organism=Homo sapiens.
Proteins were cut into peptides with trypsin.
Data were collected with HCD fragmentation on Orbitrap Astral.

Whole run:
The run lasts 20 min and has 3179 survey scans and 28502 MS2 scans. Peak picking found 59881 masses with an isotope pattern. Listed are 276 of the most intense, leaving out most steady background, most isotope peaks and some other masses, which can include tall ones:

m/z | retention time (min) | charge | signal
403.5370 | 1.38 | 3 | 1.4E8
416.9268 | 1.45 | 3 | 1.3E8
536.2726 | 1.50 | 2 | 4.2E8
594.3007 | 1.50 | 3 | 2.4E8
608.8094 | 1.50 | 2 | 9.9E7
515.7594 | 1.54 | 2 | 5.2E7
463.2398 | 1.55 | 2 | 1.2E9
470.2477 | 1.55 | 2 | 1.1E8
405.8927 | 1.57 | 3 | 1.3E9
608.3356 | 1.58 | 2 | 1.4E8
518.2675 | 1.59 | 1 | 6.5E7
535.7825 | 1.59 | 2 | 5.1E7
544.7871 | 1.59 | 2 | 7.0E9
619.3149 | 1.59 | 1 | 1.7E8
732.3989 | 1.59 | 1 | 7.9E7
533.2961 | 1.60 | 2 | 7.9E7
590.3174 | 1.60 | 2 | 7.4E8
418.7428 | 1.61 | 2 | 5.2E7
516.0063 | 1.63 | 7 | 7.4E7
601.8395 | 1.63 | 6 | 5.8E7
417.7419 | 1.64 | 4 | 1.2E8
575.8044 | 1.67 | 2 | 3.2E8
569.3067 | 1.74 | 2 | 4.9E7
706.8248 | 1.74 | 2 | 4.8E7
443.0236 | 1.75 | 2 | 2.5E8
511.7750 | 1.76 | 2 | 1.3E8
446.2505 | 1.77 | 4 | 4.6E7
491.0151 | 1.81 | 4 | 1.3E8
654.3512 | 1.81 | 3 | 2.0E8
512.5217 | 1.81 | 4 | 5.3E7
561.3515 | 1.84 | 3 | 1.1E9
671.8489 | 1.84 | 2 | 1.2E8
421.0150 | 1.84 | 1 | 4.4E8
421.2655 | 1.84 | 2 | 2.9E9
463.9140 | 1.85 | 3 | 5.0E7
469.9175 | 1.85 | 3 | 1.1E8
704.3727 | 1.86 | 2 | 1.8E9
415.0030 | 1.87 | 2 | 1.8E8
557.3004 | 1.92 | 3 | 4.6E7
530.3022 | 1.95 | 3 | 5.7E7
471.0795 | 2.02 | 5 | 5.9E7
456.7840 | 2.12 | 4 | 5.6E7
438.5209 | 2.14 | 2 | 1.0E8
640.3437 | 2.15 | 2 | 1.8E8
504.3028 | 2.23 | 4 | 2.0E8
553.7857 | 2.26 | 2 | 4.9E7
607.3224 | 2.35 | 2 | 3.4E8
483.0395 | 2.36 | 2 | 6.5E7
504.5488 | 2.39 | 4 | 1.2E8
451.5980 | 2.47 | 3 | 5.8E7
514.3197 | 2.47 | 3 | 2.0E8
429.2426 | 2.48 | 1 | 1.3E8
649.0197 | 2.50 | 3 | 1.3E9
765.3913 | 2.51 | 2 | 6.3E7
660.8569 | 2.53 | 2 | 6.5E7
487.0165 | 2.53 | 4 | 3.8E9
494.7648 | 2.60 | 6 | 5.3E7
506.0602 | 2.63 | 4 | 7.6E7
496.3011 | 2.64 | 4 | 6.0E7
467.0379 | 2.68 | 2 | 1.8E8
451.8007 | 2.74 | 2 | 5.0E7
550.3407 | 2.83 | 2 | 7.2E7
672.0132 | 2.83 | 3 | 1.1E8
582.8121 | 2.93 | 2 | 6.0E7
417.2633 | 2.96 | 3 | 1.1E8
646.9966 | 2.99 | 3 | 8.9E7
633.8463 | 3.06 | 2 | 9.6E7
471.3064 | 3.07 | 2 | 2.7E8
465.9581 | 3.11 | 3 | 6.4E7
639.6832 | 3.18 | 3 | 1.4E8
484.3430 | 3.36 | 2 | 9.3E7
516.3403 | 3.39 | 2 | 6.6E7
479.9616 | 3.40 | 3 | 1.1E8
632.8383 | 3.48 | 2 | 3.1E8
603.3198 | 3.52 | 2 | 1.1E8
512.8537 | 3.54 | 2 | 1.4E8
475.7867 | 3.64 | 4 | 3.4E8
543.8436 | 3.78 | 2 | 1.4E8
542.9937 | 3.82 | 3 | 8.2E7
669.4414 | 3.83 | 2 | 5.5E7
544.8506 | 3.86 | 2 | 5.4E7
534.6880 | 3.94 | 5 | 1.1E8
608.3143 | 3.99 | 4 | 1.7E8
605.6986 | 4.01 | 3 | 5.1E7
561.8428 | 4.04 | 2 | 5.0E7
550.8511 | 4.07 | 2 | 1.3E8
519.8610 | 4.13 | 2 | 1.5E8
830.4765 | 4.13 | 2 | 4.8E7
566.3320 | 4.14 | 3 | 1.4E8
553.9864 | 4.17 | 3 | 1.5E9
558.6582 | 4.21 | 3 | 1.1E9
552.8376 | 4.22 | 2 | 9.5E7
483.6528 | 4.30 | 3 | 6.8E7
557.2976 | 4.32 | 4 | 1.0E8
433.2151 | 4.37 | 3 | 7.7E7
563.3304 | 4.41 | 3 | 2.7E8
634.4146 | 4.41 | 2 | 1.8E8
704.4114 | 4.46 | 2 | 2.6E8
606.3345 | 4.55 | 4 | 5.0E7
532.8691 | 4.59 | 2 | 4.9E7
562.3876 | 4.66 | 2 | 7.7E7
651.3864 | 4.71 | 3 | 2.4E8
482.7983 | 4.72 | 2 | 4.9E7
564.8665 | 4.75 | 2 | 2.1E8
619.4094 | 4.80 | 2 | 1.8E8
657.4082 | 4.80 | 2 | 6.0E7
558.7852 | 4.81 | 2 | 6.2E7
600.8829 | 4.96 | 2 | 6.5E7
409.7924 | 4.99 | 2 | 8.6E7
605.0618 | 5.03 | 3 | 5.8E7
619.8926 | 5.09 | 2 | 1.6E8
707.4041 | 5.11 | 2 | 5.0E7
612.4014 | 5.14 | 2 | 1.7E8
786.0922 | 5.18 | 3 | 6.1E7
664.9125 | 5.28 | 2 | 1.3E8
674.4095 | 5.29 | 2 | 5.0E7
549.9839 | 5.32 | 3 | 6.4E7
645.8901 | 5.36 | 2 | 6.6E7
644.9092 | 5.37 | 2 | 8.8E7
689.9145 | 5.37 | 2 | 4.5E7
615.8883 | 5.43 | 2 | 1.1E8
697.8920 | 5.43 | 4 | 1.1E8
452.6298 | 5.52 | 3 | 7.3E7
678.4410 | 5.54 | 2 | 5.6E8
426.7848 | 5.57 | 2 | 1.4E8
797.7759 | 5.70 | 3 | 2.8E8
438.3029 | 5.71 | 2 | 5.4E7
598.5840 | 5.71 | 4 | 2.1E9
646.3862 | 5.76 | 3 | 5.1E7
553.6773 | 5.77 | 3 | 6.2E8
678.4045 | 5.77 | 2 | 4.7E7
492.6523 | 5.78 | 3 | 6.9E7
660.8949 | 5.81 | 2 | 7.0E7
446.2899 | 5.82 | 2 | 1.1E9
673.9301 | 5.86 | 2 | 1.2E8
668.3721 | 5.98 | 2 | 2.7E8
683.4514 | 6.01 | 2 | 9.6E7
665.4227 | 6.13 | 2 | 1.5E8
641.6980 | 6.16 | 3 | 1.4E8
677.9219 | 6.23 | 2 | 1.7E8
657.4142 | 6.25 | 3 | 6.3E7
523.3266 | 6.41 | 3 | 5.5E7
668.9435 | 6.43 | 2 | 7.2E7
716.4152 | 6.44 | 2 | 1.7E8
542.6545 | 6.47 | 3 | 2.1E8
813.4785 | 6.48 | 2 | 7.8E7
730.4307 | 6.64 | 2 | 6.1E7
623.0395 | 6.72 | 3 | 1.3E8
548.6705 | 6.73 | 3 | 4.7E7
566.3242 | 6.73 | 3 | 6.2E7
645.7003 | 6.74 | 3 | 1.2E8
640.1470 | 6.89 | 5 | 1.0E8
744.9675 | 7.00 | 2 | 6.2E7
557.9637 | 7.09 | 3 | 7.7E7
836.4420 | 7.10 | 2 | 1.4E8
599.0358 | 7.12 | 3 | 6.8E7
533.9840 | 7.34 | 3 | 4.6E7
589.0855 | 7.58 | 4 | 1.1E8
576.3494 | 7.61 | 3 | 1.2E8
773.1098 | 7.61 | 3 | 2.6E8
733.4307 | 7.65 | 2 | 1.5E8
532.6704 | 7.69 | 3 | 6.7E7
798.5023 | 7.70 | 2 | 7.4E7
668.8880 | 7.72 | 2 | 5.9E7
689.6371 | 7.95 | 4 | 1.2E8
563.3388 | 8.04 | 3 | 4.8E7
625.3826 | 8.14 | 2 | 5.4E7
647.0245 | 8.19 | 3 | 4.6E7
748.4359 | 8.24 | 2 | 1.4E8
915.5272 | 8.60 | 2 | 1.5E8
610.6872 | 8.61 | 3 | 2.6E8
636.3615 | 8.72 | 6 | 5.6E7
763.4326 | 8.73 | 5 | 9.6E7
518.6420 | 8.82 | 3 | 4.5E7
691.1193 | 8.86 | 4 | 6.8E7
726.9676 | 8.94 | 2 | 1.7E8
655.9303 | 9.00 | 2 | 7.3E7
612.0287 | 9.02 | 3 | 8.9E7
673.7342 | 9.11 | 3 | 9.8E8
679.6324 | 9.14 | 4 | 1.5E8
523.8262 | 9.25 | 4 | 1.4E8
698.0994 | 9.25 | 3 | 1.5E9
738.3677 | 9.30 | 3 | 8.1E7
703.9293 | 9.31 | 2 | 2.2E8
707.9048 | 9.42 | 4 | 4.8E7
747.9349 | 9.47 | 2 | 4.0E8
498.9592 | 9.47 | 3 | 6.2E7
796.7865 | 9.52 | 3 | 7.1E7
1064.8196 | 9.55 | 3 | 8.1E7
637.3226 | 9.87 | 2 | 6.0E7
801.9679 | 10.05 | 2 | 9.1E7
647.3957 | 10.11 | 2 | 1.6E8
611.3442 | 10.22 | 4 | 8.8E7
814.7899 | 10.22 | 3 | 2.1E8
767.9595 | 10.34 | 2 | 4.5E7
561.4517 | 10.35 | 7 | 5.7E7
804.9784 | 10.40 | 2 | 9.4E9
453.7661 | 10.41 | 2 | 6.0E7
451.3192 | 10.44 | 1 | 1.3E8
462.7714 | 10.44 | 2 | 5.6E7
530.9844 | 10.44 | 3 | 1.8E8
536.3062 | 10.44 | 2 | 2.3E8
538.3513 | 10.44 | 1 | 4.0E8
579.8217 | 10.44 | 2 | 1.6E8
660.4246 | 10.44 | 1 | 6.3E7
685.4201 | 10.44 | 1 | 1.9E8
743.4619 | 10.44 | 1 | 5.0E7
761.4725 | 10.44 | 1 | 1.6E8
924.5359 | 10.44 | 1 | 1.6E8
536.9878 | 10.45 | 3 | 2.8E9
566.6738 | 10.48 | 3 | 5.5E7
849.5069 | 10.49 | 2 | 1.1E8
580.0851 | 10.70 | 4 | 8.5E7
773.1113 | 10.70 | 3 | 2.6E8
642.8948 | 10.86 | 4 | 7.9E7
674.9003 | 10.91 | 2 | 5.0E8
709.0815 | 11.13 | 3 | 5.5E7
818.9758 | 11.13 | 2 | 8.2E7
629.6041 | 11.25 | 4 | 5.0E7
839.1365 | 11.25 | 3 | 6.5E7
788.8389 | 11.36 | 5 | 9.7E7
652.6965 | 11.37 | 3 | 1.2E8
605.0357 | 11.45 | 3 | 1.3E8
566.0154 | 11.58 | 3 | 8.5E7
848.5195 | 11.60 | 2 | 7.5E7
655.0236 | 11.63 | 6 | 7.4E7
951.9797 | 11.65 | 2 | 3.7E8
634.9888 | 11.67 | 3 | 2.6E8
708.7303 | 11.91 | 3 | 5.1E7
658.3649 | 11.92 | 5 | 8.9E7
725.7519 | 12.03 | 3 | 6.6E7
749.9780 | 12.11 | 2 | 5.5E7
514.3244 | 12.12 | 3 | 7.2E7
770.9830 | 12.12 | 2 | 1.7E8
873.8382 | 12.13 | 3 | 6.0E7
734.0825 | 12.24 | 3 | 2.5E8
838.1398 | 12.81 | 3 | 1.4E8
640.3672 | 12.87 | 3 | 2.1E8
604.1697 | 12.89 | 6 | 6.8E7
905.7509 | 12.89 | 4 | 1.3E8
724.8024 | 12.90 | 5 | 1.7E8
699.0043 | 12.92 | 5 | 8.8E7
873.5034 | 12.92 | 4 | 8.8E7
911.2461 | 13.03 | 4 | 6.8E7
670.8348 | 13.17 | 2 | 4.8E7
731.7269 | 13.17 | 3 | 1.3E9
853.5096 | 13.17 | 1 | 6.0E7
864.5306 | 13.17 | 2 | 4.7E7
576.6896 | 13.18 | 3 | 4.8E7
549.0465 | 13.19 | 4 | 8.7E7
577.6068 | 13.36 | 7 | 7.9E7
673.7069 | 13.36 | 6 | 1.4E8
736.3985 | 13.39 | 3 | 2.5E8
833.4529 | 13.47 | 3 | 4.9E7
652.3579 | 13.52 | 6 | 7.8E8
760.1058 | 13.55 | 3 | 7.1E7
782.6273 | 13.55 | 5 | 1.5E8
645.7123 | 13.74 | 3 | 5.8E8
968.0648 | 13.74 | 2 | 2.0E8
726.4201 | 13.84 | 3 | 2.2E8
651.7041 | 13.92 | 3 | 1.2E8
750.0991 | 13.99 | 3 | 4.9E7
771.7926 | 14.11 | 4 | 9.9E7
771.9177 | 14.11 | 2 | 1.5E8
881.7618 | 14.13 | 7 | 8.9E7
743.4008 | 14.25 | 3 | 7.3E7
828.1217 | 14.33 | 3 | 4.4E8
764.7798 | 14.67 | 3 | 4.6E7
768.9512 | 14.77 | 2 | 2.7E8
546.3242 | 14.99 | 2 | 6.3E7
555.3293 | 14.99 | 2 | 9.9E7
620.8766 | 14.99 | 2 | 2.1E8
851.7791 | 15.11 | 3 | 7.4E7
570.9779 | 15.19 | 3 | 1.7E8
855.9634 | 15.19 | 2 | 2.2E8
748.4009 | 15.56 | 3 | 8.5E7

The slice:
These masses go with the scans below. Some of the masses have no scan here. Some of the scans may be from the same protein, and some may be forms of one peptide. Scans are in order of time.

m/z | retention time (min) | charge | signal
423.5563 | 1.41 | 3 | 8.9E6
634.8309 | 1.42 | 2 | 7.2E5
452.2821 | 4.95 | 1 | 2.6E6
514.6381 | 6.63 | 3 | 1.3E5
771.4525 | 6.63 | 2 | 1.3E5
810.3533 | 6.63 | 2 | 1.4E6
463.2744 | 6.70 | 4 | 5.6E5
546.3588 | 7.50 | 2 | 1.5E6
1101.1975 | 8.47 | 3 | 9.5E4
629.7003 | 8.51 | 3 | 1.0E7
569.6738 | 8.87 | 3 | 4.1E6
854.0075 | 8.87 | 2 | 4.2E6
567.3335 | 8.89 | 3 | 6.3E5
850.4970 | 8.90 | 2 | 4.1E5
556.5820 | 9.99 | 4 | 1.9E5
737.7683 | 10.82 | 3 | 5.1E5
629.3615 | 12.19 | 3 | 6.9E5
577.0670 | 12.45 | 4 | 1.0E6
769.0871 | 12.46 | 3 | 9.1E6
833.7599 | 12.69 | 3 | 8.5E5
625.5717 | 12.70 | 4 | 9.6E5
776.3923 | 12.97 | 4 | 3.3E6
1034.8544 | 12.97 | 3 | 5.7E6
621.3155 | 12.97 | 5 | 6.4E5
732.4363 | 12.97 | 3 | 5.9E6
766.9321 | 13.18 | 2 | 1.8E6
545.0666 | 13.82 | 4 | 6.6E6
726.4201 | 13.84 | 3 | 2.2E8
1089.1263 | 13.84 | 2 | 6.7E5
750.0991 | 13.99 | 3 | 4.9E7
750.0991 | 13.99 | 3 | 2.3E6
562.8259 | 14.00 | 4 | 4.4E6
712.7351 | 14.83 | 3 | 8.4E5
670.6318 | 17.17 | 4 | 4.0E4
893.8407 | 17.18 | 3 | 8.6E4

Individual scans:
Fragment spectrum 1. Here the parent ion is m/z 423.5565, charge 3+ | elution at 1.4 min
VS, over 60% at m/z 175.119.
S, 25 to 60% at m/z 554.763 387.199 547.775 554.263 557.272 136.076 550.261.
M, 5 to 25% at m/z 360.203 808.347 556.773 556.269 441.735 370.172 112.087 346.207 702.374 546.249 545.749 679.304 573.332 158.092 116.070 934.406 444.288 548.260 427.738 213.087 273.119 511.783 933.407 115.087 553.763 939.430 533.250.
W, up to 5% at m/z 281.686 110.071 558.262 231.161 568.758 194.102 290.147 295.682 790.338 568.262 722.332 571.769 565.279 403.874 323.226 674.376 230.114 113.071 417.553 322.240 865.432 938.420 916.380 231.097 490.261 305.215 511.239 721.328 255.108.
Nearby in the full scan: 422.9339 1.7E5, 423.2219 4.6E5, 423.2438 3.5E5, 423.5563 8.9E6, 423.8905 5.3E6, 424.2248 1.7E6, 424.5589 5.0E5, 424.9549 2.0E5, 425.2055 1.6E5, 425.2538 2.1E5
Putative IDs:
- (tmtpro)-REEYPDR, 99%
Protein: Tubulin beta-4B chain (TUBB4B, P68371) (or a close relative)
Ions assigned: 175.119: y1 | 290.147: y2 | 387.199: y3 | 194.102: y3++ | 550.261: y4 | 679.304: y5 | 808.347: y6 | 231.161: b1++ | 295.682: b2++ | 360.203: b3++ | 441.735: b4++ | 490.261: b5++ | 547.775: b6++ | 158.092: y1-NH3 | 273.119: y2-NH3 | 370.172: y3-NH3 | 790.338: y6-H2O | 573.332: b2-NH3 | 702.374: b3-NH3 | 865.432: b4-NH3 | 417.553: precursor-H2O+++ | 213.087: int. PD | 112.087: imm R-NH3 | 136.076: imm Y | 305.215: cleaved tag

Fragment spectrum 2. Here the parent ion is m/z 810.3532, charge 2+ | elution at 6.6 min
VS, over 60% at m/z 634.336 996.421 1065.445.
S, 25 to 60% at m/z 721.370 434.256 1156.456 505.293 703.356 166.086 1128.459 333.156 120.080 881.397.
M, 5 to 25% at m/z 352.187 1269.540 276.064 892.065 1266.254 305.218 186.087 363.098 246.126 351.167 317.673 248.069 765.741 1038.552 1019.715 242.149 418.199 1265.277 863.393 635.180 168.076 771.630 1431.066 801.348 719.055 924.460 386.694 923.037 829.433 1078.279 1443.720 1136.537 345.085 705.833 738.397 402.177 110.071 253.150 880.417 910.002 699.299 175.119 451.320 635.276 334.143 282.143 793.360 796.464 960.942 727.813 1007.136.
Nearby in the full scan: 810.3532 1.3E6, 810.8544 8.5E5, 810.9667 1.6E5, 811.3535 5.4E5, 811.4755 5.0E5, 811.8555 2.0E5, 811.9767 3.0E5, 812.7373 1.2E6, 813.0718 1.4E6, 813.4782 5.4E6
Putative IDs:
- (tmtpro)-EAESC(cam)DC(cam)LQGF, 99%
Protein: Tubulin beta-4B chain (TUBB4B, P68371) (or a close relative)
Ions assigned: 166.086: y1 | 351.167: y3 | 434.256: b1 | 505.293: b2 | 634.336: b3 | 721.370: b4 | 881.397: b5 | 996.421: b6 | 1156.456: b7 | 1269.540: b8 | 333.156: y3-H2O | 334.143: y3-NH3 | 703.356: b4-H2O | 863.393: b5-H2O | 1128.459: a7 | 801.348: precursor-H2O++ | 186.087: int. QG | 242.149: int. LQ | 248.069: int. SC(cam) | 276.064: int. C(cam)D | 345.085: int. SC(cam)D-H2O | 363.098: int. SC(cam)D | 402.177: int. C(cam)LQ | 120.080: imm F

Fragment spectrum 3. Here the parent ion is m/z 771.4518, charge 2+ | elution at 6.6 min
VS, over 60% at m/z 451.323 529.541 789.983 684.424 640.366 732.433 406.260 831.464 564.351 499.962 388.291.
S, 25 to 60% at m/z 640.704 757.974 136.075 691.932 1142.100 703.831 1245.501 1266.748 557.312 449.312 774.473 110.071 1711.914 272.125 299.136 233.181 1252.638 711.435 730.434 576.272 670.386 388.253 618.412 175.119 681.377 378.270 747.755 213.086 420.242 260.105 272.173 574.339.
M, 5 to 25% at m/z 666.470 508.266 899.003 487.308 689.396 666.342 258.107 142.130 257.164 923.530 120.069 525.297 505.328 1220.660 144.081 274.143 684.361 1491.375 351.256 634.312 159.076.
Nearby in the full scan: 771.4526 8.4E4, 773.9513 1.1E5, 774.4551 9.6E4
Putative IDs:
- (tmtpro)-TWPAAPYK(tmtpro), 85%
- none of these, 15%
Protein: Unconventional myosin-Ia (MYO1A, Q9UBC5)
Ions assigned: 451.323: y1 | 711.435: y3 | 406.260: b1 | 689.396: b3 | 831.464: b5 | 574.339: b2-H2O | 378.270: a1 | 564.351: a2 | 136.075: imm Y

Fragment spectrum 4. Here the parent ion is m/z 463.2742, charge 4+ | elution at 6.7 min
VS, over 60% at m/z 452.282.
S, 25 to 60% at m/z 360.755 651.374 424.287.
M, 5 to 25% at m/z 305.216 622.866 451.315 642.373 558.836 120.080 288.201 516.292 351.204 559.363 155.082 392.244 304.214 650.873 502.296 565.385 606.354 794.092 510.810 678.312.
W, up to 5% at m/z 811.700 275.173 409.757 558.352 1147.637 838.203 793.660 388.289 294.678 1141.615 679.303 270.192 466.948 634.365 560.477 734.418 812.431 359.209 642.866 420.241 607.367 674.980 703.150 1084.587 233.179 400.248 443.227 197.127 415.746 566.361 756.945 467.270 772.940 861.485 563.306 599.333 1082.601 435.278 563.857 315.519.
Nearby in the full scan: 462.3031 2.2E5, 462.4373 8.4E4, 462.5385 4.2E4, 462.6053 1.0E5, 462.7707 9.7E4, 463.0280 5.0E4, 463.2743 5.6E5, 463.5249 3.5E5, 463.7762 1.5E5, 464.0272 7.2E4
Putative IDs:
- (tmtpro)-FPGQLN(-nh3)ADLRK(tmtpro), 60%
- none of these, 40%
Protein: Tubulin beta-4B chain (TUBB4B, P68371) (or a close relative), if the peptide is right
Ions assigned: 451.315: y1 | 304.214: y2++ | 360.755: y3++ | 502.296: y6++ | 558.836: y7++ | 622.866: y8++ | 651.374: y9++ | 452.282: b1 | 606.354: b3 | 734.418: b4 | 409.757: y4-NH3++ | 642.373: y9-H2O++ | 642.866: y9-NH3++ | 424.287: a1 | 155.082: int. PG | 270.192: int. LR | 120.080: imm F | 305.216: cleaved tag

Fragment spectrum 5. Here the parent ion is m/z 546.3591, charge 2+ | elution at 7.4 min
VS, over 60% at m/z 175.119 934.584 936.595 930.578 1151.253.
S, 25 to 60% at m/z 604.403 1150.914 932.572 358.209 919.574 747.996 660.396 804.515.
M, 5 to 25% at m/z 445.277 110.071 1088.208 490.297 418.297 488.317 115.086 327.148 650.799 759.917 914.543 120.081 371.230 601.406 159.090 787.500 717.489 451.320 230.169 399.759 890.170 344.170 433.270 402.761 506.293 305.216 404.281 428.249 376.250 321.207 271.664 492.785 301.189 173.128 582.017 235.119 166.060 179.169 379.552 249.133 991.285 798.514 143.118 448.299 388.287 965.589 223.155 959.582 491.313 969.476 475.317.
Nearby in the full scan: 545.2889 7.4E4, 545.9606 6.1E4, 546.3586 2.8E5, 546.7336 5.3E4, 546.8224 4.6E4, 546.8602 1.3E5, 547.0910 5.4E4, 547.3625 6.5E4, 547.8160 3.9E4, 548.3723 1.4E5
Putative IDs:
- (tmtpro)-SVLLSLR, 50%
- (tmtpro)-SVILSLR, 10%
- none of these, 40%
The I/L forms fit the peaks equally well.
Protein: Wolframin (WFS1, O76024) (or a close relative), if the peptide is right
Ions assigned (first sequence): 175.119: y1 | 488.317: y4 | 601.406: y5 | 491.313: b2 | 604.403: b3 | 717.489: b4 | 804.515: b5 | 358.209: y3-NH3 | 305.216: cleaved tag

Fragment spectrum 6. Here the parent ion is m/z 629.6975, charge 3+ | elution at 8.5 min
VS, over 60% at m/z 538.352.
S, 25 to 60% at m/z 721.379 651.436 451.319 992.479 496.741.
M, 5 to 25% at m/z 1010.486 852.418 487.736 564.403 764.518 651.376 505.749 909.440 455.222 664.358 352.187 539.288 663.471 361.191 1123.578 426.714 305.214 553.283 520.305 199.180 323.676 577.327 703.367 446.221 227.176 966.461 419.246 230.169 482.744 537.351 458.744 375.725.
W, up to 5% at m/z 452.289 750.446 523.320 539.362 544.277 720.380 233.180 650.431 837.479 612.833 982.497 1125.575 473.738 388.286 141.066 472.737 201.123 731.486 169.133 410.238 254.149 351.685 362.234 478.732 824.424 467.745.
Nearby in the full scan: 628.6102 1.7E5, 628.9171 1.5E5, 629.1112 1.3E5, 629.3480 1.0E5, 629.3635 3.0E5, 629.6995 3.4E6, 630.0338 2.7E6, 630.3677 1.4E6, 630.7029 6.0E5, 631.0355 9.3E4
Putative IDs:
- (tmtpro)-GGTGSGMGTLLISK(tmtpro), 50%
- (tmtpro)-GGTGSGMGTLLLSK(tmtpro), 50%
The I/L forms fit the peaks equally well.
Protein: Tubulin beta-4B chain (TUBB4B, P68371) (or a close relative)
Ions assigned (first sequence): 451.319: y1 | 538.352: y2 | 651.436: y3 | 764.518: y4 | 362.234: b1 | 520.305: b3 | 577.327: b4 | 664.358: b5 | 721.379: b6 | 852.418: b7 | 909.440: b8 | 1010.486: b9 | 1123.578: b10 | 703.367: b6-H2O | 992.479: b9-H2O | 824.424: a7 | 982.497: a9 | 199.180: int. LL-CO | 201.123: int. IS | 227.176: int. LL | 305.214: cleaved tag

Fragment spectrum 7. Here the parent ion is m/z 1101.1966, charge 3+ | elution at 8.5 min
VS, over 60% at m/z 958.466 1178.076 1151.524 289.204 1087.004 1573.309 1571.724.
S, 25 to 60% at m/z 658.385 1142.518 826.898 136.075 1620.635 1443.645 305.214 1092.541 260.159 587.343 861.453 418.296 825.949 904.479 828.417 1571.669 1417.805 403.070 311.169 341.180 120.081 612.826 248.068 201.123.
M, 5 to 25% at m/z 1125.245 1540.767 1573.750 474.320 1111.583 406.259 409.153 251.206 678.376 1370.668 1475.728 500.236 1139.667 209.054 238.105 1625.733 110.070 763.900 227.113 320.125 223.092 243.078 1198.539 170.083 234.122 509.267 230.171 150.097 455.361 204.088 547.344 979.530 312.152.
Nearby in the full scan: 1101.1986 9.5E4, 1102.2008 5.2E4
Putative IDs:
- (tmtpro)-LEC(cam)K(tmtpro)EEEEEEEEEVDEAGLELR, 90%
Protein: NAC-alpha domain-containing protein 1 (NACAD, O15069)
Ions assigned: 587.343: y5 | 658.385: y6 | 418.296: b1 | 1139.667: b4 | 763.900: b7++ | 828.417: b8++ | 1142.518: b13-NH3++ | 305.214: cleaved tag

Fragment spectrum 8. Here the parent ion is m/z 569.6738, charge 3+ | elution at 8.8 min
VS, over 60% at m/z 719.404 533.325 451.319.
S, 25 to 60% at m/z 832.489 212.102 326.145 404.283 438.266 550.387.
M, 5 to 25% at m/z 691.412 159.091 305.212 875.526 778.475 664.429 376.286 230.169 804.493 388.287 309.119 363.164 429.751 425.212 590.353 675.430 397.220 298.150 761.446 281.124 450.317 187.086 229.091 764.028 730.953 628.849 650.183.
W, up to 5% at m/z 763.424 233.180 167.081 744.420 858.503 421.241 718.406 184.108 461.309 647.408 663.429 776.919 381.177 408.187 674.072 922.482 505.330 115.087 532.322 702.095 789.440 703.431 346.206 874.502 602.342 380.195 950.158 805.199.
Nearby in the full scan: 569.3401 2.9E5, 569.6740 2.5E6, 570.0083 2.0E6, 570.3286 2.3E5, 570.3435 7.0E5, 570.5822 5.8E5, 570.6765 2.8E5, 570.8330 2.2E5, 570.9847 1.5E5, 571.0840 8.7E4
Putative IDs:
- (tmtpro)-VEWIPNNVK(tmtpro), 99%
Protein: Tubulin beta-4B chain (TUBB4B, P68371) (or a close relative)
Ions assigned: 451.319: y1 | 550.387: y2 | 664.429: y3 | 778.475: y4 | 875.526: y5 | 438.266: y5++ | 404.283: b1 | 533.325: b2 | 719.404: b3 | 832.489: b4 | 647.408: y3-NH3 | 761.446: y4-NH3 | 858.503: y5-NH3 | 429.751: y5-NH3++ | 376.286: a1 | 505.330: a2 | 691.412: a3 | 804.493: a4 | 184.108: int. PN-CO | 212.102: int. PN | 229.091: int. NN | 326.145: int. PNN | 397.220: int. WIP | 425.212: int. PNNV | 159.091: imm W | 305.212: cleaved tag

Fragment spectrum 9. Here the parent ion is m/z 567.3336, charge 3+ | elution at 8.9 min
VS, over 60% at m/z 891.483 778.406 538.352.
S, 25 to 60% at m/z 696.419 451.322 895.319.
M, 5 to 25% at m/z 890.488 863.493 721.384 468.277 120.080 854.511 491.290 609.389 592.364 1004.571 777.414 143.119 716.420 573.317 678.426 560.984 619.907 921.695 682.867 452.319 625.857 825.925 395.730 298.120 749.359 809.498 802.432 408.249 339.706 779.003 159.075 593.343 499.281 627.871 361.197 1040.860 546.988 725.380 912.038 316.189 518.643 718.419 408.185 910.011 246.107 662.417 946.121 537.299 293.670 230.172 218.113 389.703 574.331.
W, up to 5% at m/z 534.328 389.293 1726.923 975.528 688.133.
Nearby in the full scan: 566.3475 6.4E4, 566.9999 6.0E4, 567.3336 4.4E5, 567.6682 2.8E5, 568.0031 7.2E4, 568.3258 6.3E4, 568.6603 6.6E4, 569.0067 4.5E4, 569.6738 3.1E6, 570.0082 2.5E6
Putative IDs:
- (tmtpro)-WTEGLISASK(tmtpro), 99%
Protein: Huntingtin-interacting protein 1-related protein (HIP1R, O75146) (or a close relative)
Ions assigned: 451.322: y1 | 538.352: y2 | 609.389: y3 | 696.419: y4 | 809.498: y5 | 491.290: b1 | 721.384: b3 | 778.406: b4 | 891.483: b5 | 1004.571: b6 | 592.364: y3-NH3 | 339.706: y4-H2O++ | 574.331: b2-H2O | 863.493: a5 | 159.075: int. SA | 246.107: int. SAS

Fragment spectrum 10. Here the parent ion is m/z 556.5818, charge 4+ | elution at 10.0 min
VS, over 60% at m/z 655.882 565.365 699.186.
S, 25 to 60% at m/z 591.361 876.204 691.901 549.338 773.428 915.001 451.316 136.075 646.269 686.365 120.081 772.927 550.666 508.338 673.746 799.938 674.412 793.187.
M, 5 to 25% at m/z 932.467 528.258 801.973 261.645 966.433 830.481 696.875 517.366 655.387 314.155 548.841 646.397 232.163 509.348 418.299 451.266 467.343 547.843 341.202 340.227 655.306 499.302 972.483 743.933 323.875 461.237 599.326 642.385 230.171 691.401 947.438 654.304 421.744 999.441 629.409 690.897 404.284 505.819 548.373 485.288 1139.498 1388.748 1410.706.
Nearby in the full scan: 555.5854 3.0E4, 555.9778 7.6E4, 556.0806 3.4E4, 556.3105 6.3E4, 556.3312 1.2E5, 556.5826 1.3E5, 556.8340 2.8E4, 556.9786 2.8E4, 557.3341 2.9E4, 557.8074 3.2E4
Putative IDs:
- (tmtpro)-MK(tmtpro)EIAEAYLGGK(tmtpro) selected as M+1, 99%
Protein: Heat shock-related 70 kDa protein 2 (HSPA2, P54652)
Ions assigned: 451.316: y1 | 508.338: y2 | 565.365: y3 | 499.302: b3++ | 591.361: b5++ | 655.882: b6++ | 691.401: b7++ | 772.927: b8++ | 136.075: imm Y | 691.901: b7++ iso1 | 773.428: b8++ iso1

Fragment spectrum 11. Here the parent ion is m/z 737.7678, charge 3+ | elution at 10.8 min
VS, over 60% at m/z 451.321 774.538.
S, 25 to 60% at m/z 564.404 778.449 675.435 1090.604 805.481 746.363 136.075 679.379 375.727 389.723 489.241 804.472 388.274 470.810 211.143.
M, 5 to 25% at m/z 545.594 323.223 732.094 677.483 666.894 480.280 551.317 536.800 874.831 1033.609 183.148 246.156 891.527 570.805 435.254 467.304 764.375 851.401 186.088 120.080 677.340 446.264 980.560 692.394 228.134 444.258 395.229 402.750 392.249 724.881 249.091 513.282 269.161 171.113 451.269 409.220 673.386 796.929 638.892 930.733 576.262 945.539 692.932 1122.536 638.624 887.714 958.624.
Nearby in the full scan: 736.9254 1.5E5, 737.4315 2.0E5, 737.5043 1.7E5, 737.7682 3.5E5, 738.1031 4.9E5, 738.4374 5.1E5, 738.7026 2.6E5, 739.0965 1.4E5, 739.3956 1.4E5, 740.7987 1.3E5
Putative IDs:
- (tmtpro)-SLGIETAGGVM(ox)TPLIK(tmtpro), 99%
Protein: Heat shock-related 70 kDa protein 2 (HSPA2, P54652)
Ions assigned: 451.321: y1 | 564.404: y2 | 677.483: y3 | 774.538: y4 | 392.249: b1 | 675.435: b4 | 804.472: b5 | 1090.604: b9 | 958.624: y6-CH4SO | 732.094: precursor-NH3+++ | 186.088: int. AGG

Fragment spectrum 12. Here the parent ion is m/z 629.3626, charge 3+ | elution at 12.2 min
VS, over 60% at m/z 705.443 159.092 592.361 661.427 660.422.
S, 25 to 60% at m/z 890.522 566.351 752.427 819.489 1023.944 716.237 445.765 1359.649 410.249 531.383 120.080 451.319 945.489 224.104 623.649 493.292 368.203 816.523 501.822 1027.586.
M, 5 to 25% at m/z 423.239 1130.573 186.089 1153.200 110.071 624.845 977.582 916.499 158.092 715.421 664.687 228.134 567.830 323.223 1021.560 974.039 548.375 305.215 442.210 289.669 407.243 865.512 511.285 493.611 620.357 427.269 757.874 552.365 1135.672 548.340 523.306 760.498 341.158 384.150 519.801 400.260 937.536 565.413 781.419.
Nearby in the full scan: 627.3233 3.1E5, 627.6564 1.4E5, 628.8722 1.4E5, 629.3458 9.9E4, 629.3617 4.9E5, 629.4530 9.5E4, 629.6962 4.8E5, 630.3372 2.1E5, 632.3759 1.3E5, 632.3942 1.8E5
Putative IDs:
- (tmtpro)-STVINAMLWDK(tmtpro), 99%
Protein: Mitofusin-2 (MFN2, O95140)
Ions assigned: 451.319: y1 | 566.351: y2 | 752.427: y3 | 865.512: y4 | 493.292: b2 | 592.361: b3 | 705.443: b4 | 819.489: b5 | 890.522: b6 | 1021.560: b7 | 548.340: y2-H2O | 368.203: y3-NH3++ | 159.092: imm W | 305.215: cleaved tag

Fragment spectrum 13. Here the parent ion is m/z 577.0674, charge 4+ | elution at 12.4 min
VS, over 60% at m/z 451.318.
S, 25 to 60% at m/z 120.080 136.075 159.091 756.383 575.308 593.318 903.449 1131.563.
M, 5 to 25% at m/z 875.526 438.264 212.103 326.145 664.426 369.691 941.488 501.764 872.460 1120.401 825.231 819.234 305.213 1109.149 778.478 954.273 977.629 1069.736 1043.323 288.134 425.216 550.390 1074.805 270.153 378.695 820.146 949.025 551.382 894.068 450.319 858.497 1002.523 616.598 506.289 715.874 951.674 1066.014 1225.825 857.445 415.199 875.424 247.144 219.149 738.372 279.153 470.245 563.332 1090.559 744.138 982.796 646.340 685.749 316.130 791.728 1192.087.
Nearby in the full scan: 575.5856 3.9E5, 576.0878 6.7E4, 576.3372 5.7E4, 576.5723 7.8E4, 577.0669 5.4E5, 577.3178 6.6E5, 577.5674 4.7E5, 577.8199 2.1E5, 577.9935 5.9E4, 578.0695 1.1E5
Relative to scan 8, this peptide measures about 598.24 Da heavier. Recurring here: that scan's y1, y2, y3, y4, y5 and y5++. Moved by the same mass: that scan's b1 to 1002.523 (b6 here), b2 to 1131.563 (b7 here).
Putative IDs:
- (tmtpro)-NSSYFVEWIPNNVK(tmtpro), 99%
Protein: Tubulin beta-4B chain (TUBB4B, P68371) (or a close relative)
Ions assigned: 451.318: y1 | 550.390: y2 | 664.426: y3 | 778.478: y4 | 875.526: y5 | 438.264: y5++ | 506.289: b2 | 593.318: b3 | 756.383: b4 | 903.449: b5 | 1002.523: b6 | 1131.563: b7 | 858.497: y5-NH3 | 575.308: b3-H2O | 738.372: b4-H2O | 212.103: int. PN | 219.149: int. FV-CO | 247.144: int. FV | 288.134: int. EW-CO | 316.130: int. EW | 326.145: int. PNN | 415.199: int. VEW | 425.216: int. PNNV | 120.080: imm F | 136.075: imm Y | 159.091: imm W | 305.213: cleaved tag

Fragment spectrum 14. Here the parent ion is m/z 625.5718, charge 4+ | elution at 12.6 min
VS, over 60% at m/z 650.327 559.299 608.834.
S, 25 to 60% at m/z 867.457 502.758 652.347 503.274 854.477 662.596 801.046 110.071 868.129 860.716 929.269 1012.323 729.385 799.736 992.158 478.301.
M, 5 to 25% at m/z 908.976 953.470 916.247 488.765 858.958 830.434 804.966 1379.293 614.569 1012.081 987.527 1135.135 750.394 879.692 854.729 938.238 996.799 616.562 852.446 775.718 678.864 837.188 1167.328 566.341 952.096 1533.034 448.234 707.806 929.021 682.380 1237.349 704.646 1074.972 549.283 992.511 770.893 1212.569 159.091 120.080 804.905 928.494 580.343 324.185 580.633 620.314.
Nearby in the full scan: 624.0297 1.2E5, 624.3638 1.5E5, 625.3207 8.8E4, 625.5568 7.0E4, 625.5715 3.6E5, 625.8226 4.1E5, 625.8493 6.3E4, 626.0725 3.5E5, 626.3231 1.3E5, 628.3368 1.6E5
Putative IDs:
- (tmtpro)-YGDLNHLVSATMSGVTTC(cam)LR, 90%
Protein: Tubulin beta-4B chain (TUBB4B, P68371) (or a close relative)
Ions assigned: 448.234: y3 | 549.283: y4 | 650.327: y5 | 867.457: b5 | 502.758: b6++ | 559.299: b7++ | 608.834: b8++ | 652.347: b9++ | 678.864: b10-H2O++ | 729.385: b11-H2O++ | 110.071: imm H

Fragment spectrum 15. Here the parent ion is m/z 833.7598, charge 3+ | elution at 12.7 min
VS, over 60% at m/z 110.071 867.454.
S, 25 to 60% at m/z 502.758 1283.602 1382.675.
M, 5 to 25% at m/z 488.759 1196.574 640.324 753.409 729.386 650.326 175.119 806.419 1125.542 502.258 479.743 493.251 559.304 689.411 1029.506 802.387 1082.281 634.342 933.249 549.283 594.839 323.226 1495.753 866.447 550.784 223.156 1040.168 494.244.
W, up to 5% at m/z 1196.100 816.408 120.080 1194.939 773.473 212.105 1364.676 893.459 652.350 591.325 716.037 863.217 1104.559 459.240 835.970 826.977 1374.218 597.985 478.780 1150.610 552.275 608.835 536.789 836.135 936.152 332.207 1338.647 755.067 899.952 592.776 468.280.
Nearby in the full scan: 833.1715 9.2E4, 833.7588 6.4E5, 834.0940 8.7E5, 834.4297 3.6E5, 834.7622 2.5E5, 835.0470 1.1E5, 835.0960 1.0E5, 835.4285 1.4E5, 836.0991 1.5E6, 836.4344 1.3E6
Same neutral mass as scan 14, at another charge and at about the same time. The peaks in common include that scan's b5, b6++, b7++, b8++, b9++, y4 and y5.
Putative IDs:
- (tmtpro)-YGDLNHLVSATMSGVTTC(cam)LR, 99%
Protein: Tubulin beta-4B chain (TUBB4B, P68371) (or a close relative)
Ions assigned: 175.119: y1 | 549.283: y4 | 650.326: y5 | 806.419: y7 | 893.459: y8 | 1125.542: y10 | 1196.574: y11 | 1283.602: y12 | 1382.675: y13 | 1495.753: y14 | 468.280: b1 | 640.324: b3 | 753.409: b4 | 867.454: b5 | 502.758: b6++ | 559.304: b7++ | 608.835: b8++ | 652.350: b9++ | 1364.676: y13-H2O | 494.244: b6-NH3++ | 550.784: b7-NH3++ | 729.386: b11-H2O++ | 110.071: imm H

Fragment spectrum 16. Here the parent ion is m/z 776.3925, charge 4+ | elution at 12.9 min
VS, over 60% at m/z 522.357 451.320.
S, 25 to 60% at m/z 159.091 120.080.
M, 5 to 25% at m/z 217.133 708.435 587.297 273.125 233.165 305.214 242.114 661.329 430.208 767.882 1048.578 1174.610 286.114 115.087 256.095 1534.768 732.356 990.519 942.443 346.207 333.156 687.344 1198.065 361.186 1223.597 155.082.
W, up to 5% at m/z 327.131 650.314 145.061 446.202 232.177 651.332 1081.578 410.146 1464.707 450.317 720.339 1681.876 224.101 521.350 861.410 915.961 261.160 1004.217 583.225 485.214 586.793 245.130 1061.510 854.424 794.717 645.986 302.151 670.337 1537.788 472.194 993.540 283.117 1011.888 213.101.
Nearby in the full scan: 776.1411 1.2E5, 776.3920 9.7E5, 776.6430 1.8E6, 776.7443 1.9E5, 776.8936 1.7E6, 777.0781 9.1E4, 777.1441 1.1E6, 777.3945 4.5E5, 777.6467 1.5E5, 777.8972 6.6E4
Putative IDs:
- SGPFGQIFRPDNFVFGQSGAGNNWAK(tmtpro), 90%
Protein: Tubulin beta-4B chain (TUBB4B, P68371) (or a close relative)
Ions assigned: 451.320: y1 | 522.357: y2 | 708.435: y3 | 993.540: y6 | 145.061: b2 | 242.114: b3 | 446.202: b5 | 687.344: b7 | 990.519: b9 | 732.356: b13++ | 1198.065: b23++ | 346.207: y3-NH3++ | 224.101: b3-H2O | 650.314: b12-NH3++ | 155.082: int. GP | 217.133: int. PF-CO | 233.165: int. IF-CO | 245.130: int. PF | 261.160: int. IF | 286.114: int. GNN | 302.151: int. GPF | 327.131: int. PDN | 333.156: int. FGQ | 361.186: int. NFV | 430.208: int. PFGQ | 472.194: int. GNNW | 720.339: int. PDNFVF | 120.080: imm F | 159.091: imm W | 305.214: cleaved tag

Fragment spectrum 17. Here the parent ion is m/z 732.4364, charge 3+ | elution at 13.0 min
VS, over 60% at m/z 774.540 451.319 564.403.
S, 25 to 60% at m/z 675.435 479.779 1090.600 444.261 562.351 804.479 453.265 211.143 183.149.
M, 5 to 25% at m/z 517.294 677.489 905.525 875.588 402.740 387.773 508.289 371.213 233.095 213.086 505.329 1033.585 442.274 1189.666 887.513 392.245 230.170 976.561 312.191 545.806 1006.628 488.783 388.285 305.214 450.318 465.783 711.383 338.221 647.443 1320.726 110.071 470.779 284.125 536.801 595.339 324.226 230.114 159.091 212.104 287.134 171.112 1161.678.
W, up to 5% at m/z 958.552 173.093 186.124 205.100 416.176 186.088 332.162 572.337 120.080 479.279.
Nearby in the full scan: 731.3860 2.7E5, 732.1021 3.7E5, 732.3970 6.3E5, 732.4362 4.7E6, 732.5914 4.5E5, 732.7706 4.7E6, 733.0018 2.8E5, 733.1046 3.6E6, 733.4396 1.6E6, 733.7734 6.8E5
Against scan 11, the neutral mass is about 15.99 Da lighter. The peaks in common include scan 11's b1, b4, b5, b9, y1, y2, y3 and y4.
Putative IDs:
- (tmtpro)-SLGIETAGGVMTPLIK(tmtpro), 99%
Protein: Heat shock-related 70 kDa protein 2 (HSPA2, P54652)
Ions assigned: 451.319: y1 | 564.403: y2 | 677.489: y3 | 774.540: y4 | 387.773: y4++ | 875.588: y5 | 1006.628: y6 | 392.245: b1 | 505.329: b2 | 562.351: b3 | 675.435: b4 | 804.479: b5 | 905.525: b6 | 976.561: b7 | 1033.585: b8 | 1090.600: b9 | 1189.666: b10 | 887.513: b6-H2O | 958.552: b7-H2O | 647.443: a4 | 1161.678: a10 | 171.112: int. LG | 173.093: int. TA | 183.149: int. PL-CO | 186.088: int. AGG | 205.100: int. MT-CO | 211.143: int. PL | 212.104: int. TAG-H2O | 230.114: int. TAG | 233.095: int. MT | 287.134: int. TAGG | 312.191: int. TPL | 324.226: int. PLI | 332.162: int. VMT | 305.214: cleaved tag

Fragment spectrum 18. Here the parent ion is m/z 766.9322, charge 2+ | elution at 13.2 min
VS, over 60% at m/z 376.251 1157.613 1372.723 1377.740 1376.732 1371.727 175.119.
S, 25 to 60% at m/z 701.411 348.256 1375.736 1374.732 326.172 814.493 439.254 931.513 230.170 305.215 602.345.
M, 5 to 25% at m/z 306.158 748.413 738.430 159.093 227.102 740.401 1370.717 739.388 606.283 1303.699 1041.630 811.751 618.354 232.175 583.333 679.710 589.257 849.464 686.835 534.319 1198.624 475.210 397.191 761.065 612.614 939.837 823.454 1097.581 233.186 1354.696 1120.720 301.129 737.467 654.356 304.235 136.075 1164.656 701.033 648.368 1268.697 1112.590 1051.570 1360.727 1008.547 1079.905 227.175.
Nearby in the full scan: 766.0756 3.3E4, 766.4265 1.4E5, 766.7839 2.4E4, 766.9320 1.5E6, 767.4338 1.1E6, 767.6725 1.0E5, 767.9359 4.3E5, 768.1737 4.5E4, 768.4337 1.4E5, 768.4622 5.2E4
Putative IDs:
- (tmtpro)-APEVILNWMR, 99%
Protein: Mitogen-activated protein kinase 12 (MAPK12, P53778)
Ions assigned: 175.119: y1 | 306.158: y2 | 606.283: y4 | 931.513: y7 | 1157.613: y9 | 376.251: b1 | 602.345: b3 | 701.411: b4 | 814.493: b5 | 1041.630: b7 | 475.210: y3-NH3 | 589.257: y4-NH3 | 348.256: a1 | 326.172: int. PEV | 439.254: int. PEVI | 159.093: imm W | 305.215: cleaved tag

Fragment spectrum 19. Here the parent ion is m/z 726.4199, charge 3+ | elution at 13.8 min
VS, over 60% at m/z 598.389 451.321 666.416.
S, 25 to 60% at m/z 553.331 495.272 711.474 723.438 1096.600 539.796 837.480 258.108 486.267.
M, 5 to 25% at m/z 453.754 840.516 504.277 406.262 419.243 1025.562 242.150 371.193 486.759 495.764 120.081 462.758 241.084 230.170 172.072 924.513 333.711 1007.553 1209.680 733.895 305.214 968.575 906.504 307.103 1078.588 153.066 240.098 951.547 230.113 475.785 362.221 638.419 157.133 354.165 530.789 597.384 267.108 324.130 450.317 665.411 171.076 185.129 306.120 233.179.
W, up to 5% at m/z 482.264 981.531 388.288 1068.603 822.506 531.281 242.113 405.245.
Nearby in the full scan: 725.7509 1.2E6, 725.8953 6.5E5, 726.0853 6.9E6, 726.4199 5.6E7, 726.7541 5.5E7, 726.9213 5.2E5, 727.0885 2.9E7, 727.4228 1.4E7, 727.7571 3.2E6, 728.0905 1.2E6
Putative IDs:
- (tmtpro)-TFIGNSTAIQELFK(tmtpro), 99%
Protein: Tubulin beta-4B chain (TUBB4B, P68371) (or a close relative)
Ions assigned: 451.321: y1 | 598.389: y2 | 711.474: y3 | 840.516: y4 | 968.575: y5 | 406.262: b1 | 553.331: b2 | 666.416: b3 | 723.438: b4 | 837.480: b5 | 924.513: b6 | 1025.562: b7 | 1096.600: b8 | 1209.680: b9 | 822.506: y4-H2O | 951.547: y5-NH3 | 475.785: y5-H2O++ | 906.504: b6-H2O | 1007.553: b7-H2O | 1078.588: b8-H2O | 638.419: a3 | 1068.603: a8 | 157.133: int. AI-CO | 172.072: int. GN | 185.129: int. AI | 230.113: int. QE-CO | 240.098: int. QE-H2O | 242.150: int. IQ | 258.108: int. QE | 371.193: int. IQE | 120.081: imm F | 305.214: cleaved tag

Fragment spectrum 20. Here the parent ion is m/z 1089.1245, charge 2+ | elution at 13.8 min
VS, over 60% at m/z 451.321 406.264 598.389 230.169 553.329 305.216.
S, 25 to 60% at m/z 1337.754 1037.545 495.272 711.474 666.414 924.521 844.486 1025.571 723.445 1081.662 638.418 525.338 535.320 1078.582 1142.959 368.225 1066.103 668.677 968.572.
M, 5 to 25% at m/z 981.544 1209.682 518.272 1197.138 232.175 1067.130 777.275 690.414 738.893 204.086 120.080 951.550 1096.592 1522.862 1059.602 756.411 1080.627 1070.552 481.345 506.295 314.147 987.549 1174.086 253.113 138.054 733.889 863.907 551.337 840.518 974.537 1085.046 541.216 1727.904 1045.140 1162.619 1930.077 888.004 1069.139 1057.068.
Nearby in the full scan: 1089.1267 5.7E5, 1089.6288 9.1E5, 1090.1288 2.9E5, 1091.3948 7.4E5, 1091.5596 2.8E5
Same neutral mass as scan 19, in a different charge state and at about the same time. Recurring here: scan 19's b7, b8, b9, y1, y2, y3, y4 and y5.
Putative IDs:
- (tmtpro)-TFIGNSTAIQELFK(tmtpro), 99%
Protein: Tubulin beta-4B chain (TUBB4B, P68371) (or a close relative)
Ions assigned: 451.321: y1 | 598.389: y2 | 711.474: y3 | 840.518: y4 | 968.572: y5 | 1081.662: y6 | 756.411: y11++ | 406.264: b1 | 553.329: b2 | 666.414: b3 | 723.445: b4 | 924.521: b6 | 1025.571: b7 | 1096.592: b8 | 1209.682: b9 | 1337.754: b10 | 951.550: y5-NH3 | 535.320: b2-H2O | 1078.582: b8-H2O | 525.338: a2 | 638.418: a3 | 1080.627: precursor-NH3++ | 120.080: imm F | 305.216: cleaved tag

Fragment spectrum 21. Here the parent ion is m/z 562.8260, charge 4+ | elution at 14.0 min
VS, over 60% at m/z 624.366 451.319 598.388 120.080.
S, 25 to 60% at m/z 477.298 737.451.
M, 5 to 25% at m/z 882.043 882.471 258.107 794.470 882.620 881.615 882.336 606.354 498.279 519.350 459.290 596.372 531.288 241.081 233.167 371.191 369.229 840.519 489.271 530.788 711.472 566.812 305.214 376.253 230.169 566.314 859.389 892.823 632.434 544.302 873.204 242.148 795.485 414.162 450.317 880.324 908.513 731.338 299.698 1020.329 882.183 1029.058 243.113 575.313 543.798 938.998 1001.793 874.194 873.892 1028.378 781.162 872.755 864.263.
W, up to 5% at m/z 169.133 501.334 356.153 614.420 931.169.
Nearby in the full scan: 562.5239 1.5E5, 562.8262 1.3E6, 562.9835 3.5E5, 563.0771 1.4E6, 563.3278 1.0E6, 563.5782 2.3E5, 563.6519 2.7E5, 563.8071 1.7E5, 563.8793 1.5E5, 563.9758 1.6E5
Relative to scan 19, this peptide measures about 71.04 Da heavier. The peaks in common include scan 19's y1, y2, y3 and y4. Moved by the same mass: scan 19's b1 to 477.298 (b2 here), b2 to 624.366 (b3 here), b3 to 737.451 (b4 here), b4 to 794.470 (b5 here), b5 to 908.513 (b6 here).
Putative IDs:
- (tmtpro)-ATFIGNSTAIQELFK(tmtpro), 99%
Protein: Tubulin beta-4B chain (TUBB4B, P68371) (or a close relative)
Ions assigned: 451.319: y1 | 598.388: y2 | 299.698: y2++ | 711.472: y3 | 840.519: y4 | 376.253: b1 | 477.298: b2 | 624.366: b3 | 737.451: b4 | 794.470: b5 | 908.513: b6 | 459.290: b2-H2O | 606.354: b3-H2O | 596.372: a3 | 242.148: int. IQ | 258.107: int. QE | 371.191: int. IQE | 120.080: imm F | 305.214: cleaved tag

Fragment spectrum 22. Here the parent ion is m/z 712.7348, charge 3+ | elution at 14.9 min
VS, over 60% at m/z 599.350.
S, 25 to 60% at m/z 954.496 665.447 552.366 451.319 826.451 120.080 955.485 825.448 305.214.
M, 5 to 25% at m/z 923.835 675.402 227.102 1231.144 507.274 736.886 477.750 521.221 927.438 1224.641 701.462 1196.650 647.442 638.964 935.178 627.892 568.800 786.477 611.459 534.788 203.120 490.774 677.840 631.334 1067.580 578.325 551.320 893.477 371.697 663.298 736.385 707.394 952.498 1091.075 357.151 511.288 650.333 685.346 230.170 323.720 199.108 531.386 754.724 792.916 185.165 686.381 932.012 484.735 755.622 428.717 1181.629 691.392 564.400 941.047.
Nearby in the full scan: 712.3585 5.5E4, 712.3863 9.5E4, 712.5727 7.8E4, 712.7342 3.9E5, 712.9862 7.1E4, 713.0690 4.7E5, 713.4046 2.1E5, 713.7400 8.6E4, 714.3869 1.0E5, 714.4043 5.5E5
Putative IDs:
- (tmtpro)-FFPEEISSMVLTK(tmtpro), 99%
Protein: Heat shock-related 70 kDa protein 2 (HSPA2, P54652)
Ions assigned: 451.319: y1 | 552.366: y2 | 665.447: y3 | 599.350: b2 | 825.448: b4 | 954.496: b5 | 1067.580: b6 | 647.442: y3-H2O | 120.080: imm F | 305.214: cleaved tag

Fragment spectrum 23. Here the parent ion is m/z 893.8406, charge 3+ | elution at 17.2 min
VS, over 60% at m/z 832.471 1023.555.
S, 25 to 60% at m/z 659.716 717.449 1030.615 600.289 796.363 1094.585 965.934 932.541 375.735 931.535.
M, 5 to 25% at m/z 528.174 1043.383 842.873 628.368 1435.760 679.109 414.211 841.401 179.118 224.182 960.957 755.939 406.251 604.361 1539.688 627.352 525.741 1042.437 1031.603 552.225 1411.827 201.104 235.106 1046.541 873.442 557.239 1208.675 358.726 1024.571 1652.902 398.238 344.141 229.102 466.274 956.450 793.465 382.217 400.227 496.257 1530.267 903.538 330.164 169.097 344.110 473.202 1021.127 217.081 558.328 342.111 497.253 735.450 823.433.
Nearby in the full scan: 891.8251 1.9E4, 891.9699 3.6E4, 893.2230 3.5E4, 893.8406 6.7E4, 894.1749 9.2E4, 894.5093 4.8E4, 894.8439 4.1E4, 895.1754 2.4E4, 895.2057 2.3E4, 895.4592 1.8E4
Putative IDs:
- (tmtpro)-ALDLDVVLTPMLAPALDLNAPGR, 90%
Protein: Fatty-acid amide hydrolase 1 (FAAH, O00519)
Ions assigned: 400.227: y4 | 627.352: y6 | 1023.555: y10 | 1094.585: y11 | 1435.760: y14 | 604.361: b3 | 717.449: b4 | 832.471: b5 | 931.535: b6 | 1030.615: b7 | 382.217: y4-H2O | 497.253: y5-NH3 | 903.538: a6 | 344.141: int. DLD | 932.541: b6 iso1

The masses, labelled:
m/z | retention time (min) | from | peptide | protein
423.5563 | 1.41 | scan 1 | (tmtpro)-REEYPDR | TUBB4B (or a close relative)
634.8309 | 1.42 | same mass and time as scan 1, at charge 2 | (tmtpro)-REEYPDR | TUBB4B (or a close relative)
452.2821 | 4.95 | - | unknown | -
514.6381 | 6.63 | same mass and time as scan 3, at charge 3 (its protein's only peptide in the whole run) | (tmtpro)-TWPAAPYK(tmtpro) | MYO1A (rests on one peptide)
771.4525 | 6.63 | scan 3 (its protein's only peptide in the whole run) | (tmtpro)-TWPAAPYK(tmtpro) | MYO1A (rests on one peptide)
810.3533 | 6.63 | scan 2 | (tmtpro)-EAESC(cam)DC(cam)LQGF | TUBB4B (or a close relative)
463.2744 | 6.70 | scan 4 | (tmtpro)-FPGQLN(-nh3)ADLRK(tmtpro) (uncertain) | TUBB4B (or a close relative), if the peptide is right
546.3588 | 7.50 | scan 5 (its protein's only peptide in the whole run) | (tmtpro)-SVLLSLR (uncertain) | WFS1 (or a close relative), if the peptide is right (rests on one peptide)
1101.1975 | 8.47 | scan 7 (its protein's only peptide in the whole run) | (tmtpro)-LEC(cam)K(tmtpro)EEEEEEEEEVDEAGLELR | NACAD (rests on one peptide)
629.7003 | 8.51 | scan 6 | (tmtpro)-GGTGSGMGTLLISK(tmtpro) (I or L uncertain) | TUBB4B (or a close relative)
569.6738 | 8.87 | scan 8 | (tmtpro)-VEWIPNNVK(tmtpro) | TUBB4B (or a close relative)
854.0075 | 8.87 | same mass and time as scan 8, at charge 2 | (tmtpro)-VEWIPNNVK(tmtpro) | TUBB4B (or a close relative)
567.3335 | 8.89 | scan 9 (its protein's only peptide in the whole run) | (tmtpro)-WTEGLISASK(tmtpro) | HIP1R (or a close relative) (rests on one peptide)
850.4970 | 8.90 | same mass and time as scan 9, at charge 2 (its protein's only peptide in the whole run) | (tmtpro)-WTEGLISASK(tmtpro) | HIP1R (or a close relative) (rests on one peptide)
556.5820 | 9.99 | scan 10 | (tmtpro)-MK(tmtpro)EIAEAYLGGK(tmtpro) selected as M+1 | HSPA2
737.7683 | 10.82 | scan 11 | (tmtpro)-SLGIETAGGVM(ox)TPLIK(tmtpro) | HSPA2
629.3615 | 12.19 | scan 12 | (tmtpro)-STVINAMLWDK(tmtpro) | MFN2
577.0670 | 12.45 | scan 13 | (tmtpro)-NSSYFVEWIPNNVK(tmtpro) | TUBB4B (or a close relative)
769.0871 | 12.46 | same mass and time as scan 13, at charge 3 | (tmtpro)-NSSYFVEWIPNNVK(tmtpro) | TUBB4B (or a close relative)
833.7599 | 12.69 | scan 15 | (tmtpro)-YGDLNHLVSATMSGVTTC(cam)LR | TUBB4B (or a close relative)
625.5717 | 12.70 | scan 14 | (tmtpro)-YGDLNHLVSATMSGVTTC(cam)LR | TUBB4B (or a close relative)
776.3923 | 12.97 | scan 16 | SGPFGQIFRPDNFVFGQSGAGNNWAK(tmtpro) | TUBB4B (or a close relative)
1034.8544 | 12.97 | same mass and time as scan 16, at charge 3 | SGPFGQIFRPDNFVFGQSGAGNNWAK(tmtpro) | TUBB4B (or a close relative)
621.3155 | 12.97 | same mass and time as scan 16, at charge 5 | SGPFGQIFRPDNFVFGQSGAGNNWAK(tmtpro) | TUBB4B (or a close relative)
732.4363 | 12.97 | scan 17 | (tmtpro)-SLGIETAGGVMTPLIK(tmtpro) | HSPA2
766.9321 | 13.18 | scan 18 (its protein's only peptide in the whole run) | (tmtpro)-APEVILNWMR | MAPK12 (rests on one peptide)
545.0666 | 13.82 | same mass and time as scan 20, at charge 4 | (tmtpro)-TFIGNSTAIQELFK(tmtpro) | TUBB4B (or a close relative)
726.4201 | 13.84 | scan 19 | (tmtpro)-TFIGNSTAIQELFK(tmtpro) | TUBB4B (or a close relative)
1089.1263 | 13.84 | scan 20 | (tmtpro)-TFIGNSTAIQELFK(tmtpro) | TUBB4B (or a close relative)
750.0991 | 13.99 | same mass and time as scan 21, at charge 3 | (tmtpro)-ATFIGNSTAIQELFK(tmtpro) | TUBB4B (or a close relative)
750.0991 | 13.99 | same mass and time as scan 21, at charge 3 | (tmtpro)-ATFIGNSTAIQELFK(tmtpro) | TUBB4B (or a close relative)
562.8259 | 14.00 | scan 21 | (tmtpro)-ATFIGNSTAIQELFK(tmtpro) | TUBB4B (or a close relative)
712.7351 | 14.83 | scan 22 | (tmtpro)-FFPEEISSMVLTK(tmtpro) | HSPA2
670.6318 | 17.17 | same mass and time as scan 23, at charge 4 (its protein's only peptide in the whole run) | (tmtpro)-ALDLDVVLTPMLAPALDLNAPGR | FAAH (rests on one peptide)
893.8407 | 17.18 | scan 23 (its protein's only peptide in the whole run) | (tmtpro)-ALDLDVVLTPMLAPALDLNAPGR | FAAH (rests on one peptide)

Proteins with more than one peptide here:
- Scans 1, 2, 6, 8, 13, 14, 15, 16, 19, 20 and 21: 9 peptides of Tubulin beta-4B chain (TUBB4B, P68371). These scans cover residues 78-103, 123-133, 141-154, 156-162, 222-241, 337-350 and 365-379 of its 445 residues. Each could also come from a close relative. Scan 4 may belong here too.
- Scans 10, 11, 17 and 22: 3 peptides of Heat shock-related 70 kDa protein 2 (HSPA2, P54652). These scans cover residues 115-139 and 403-418 of its 639 residues.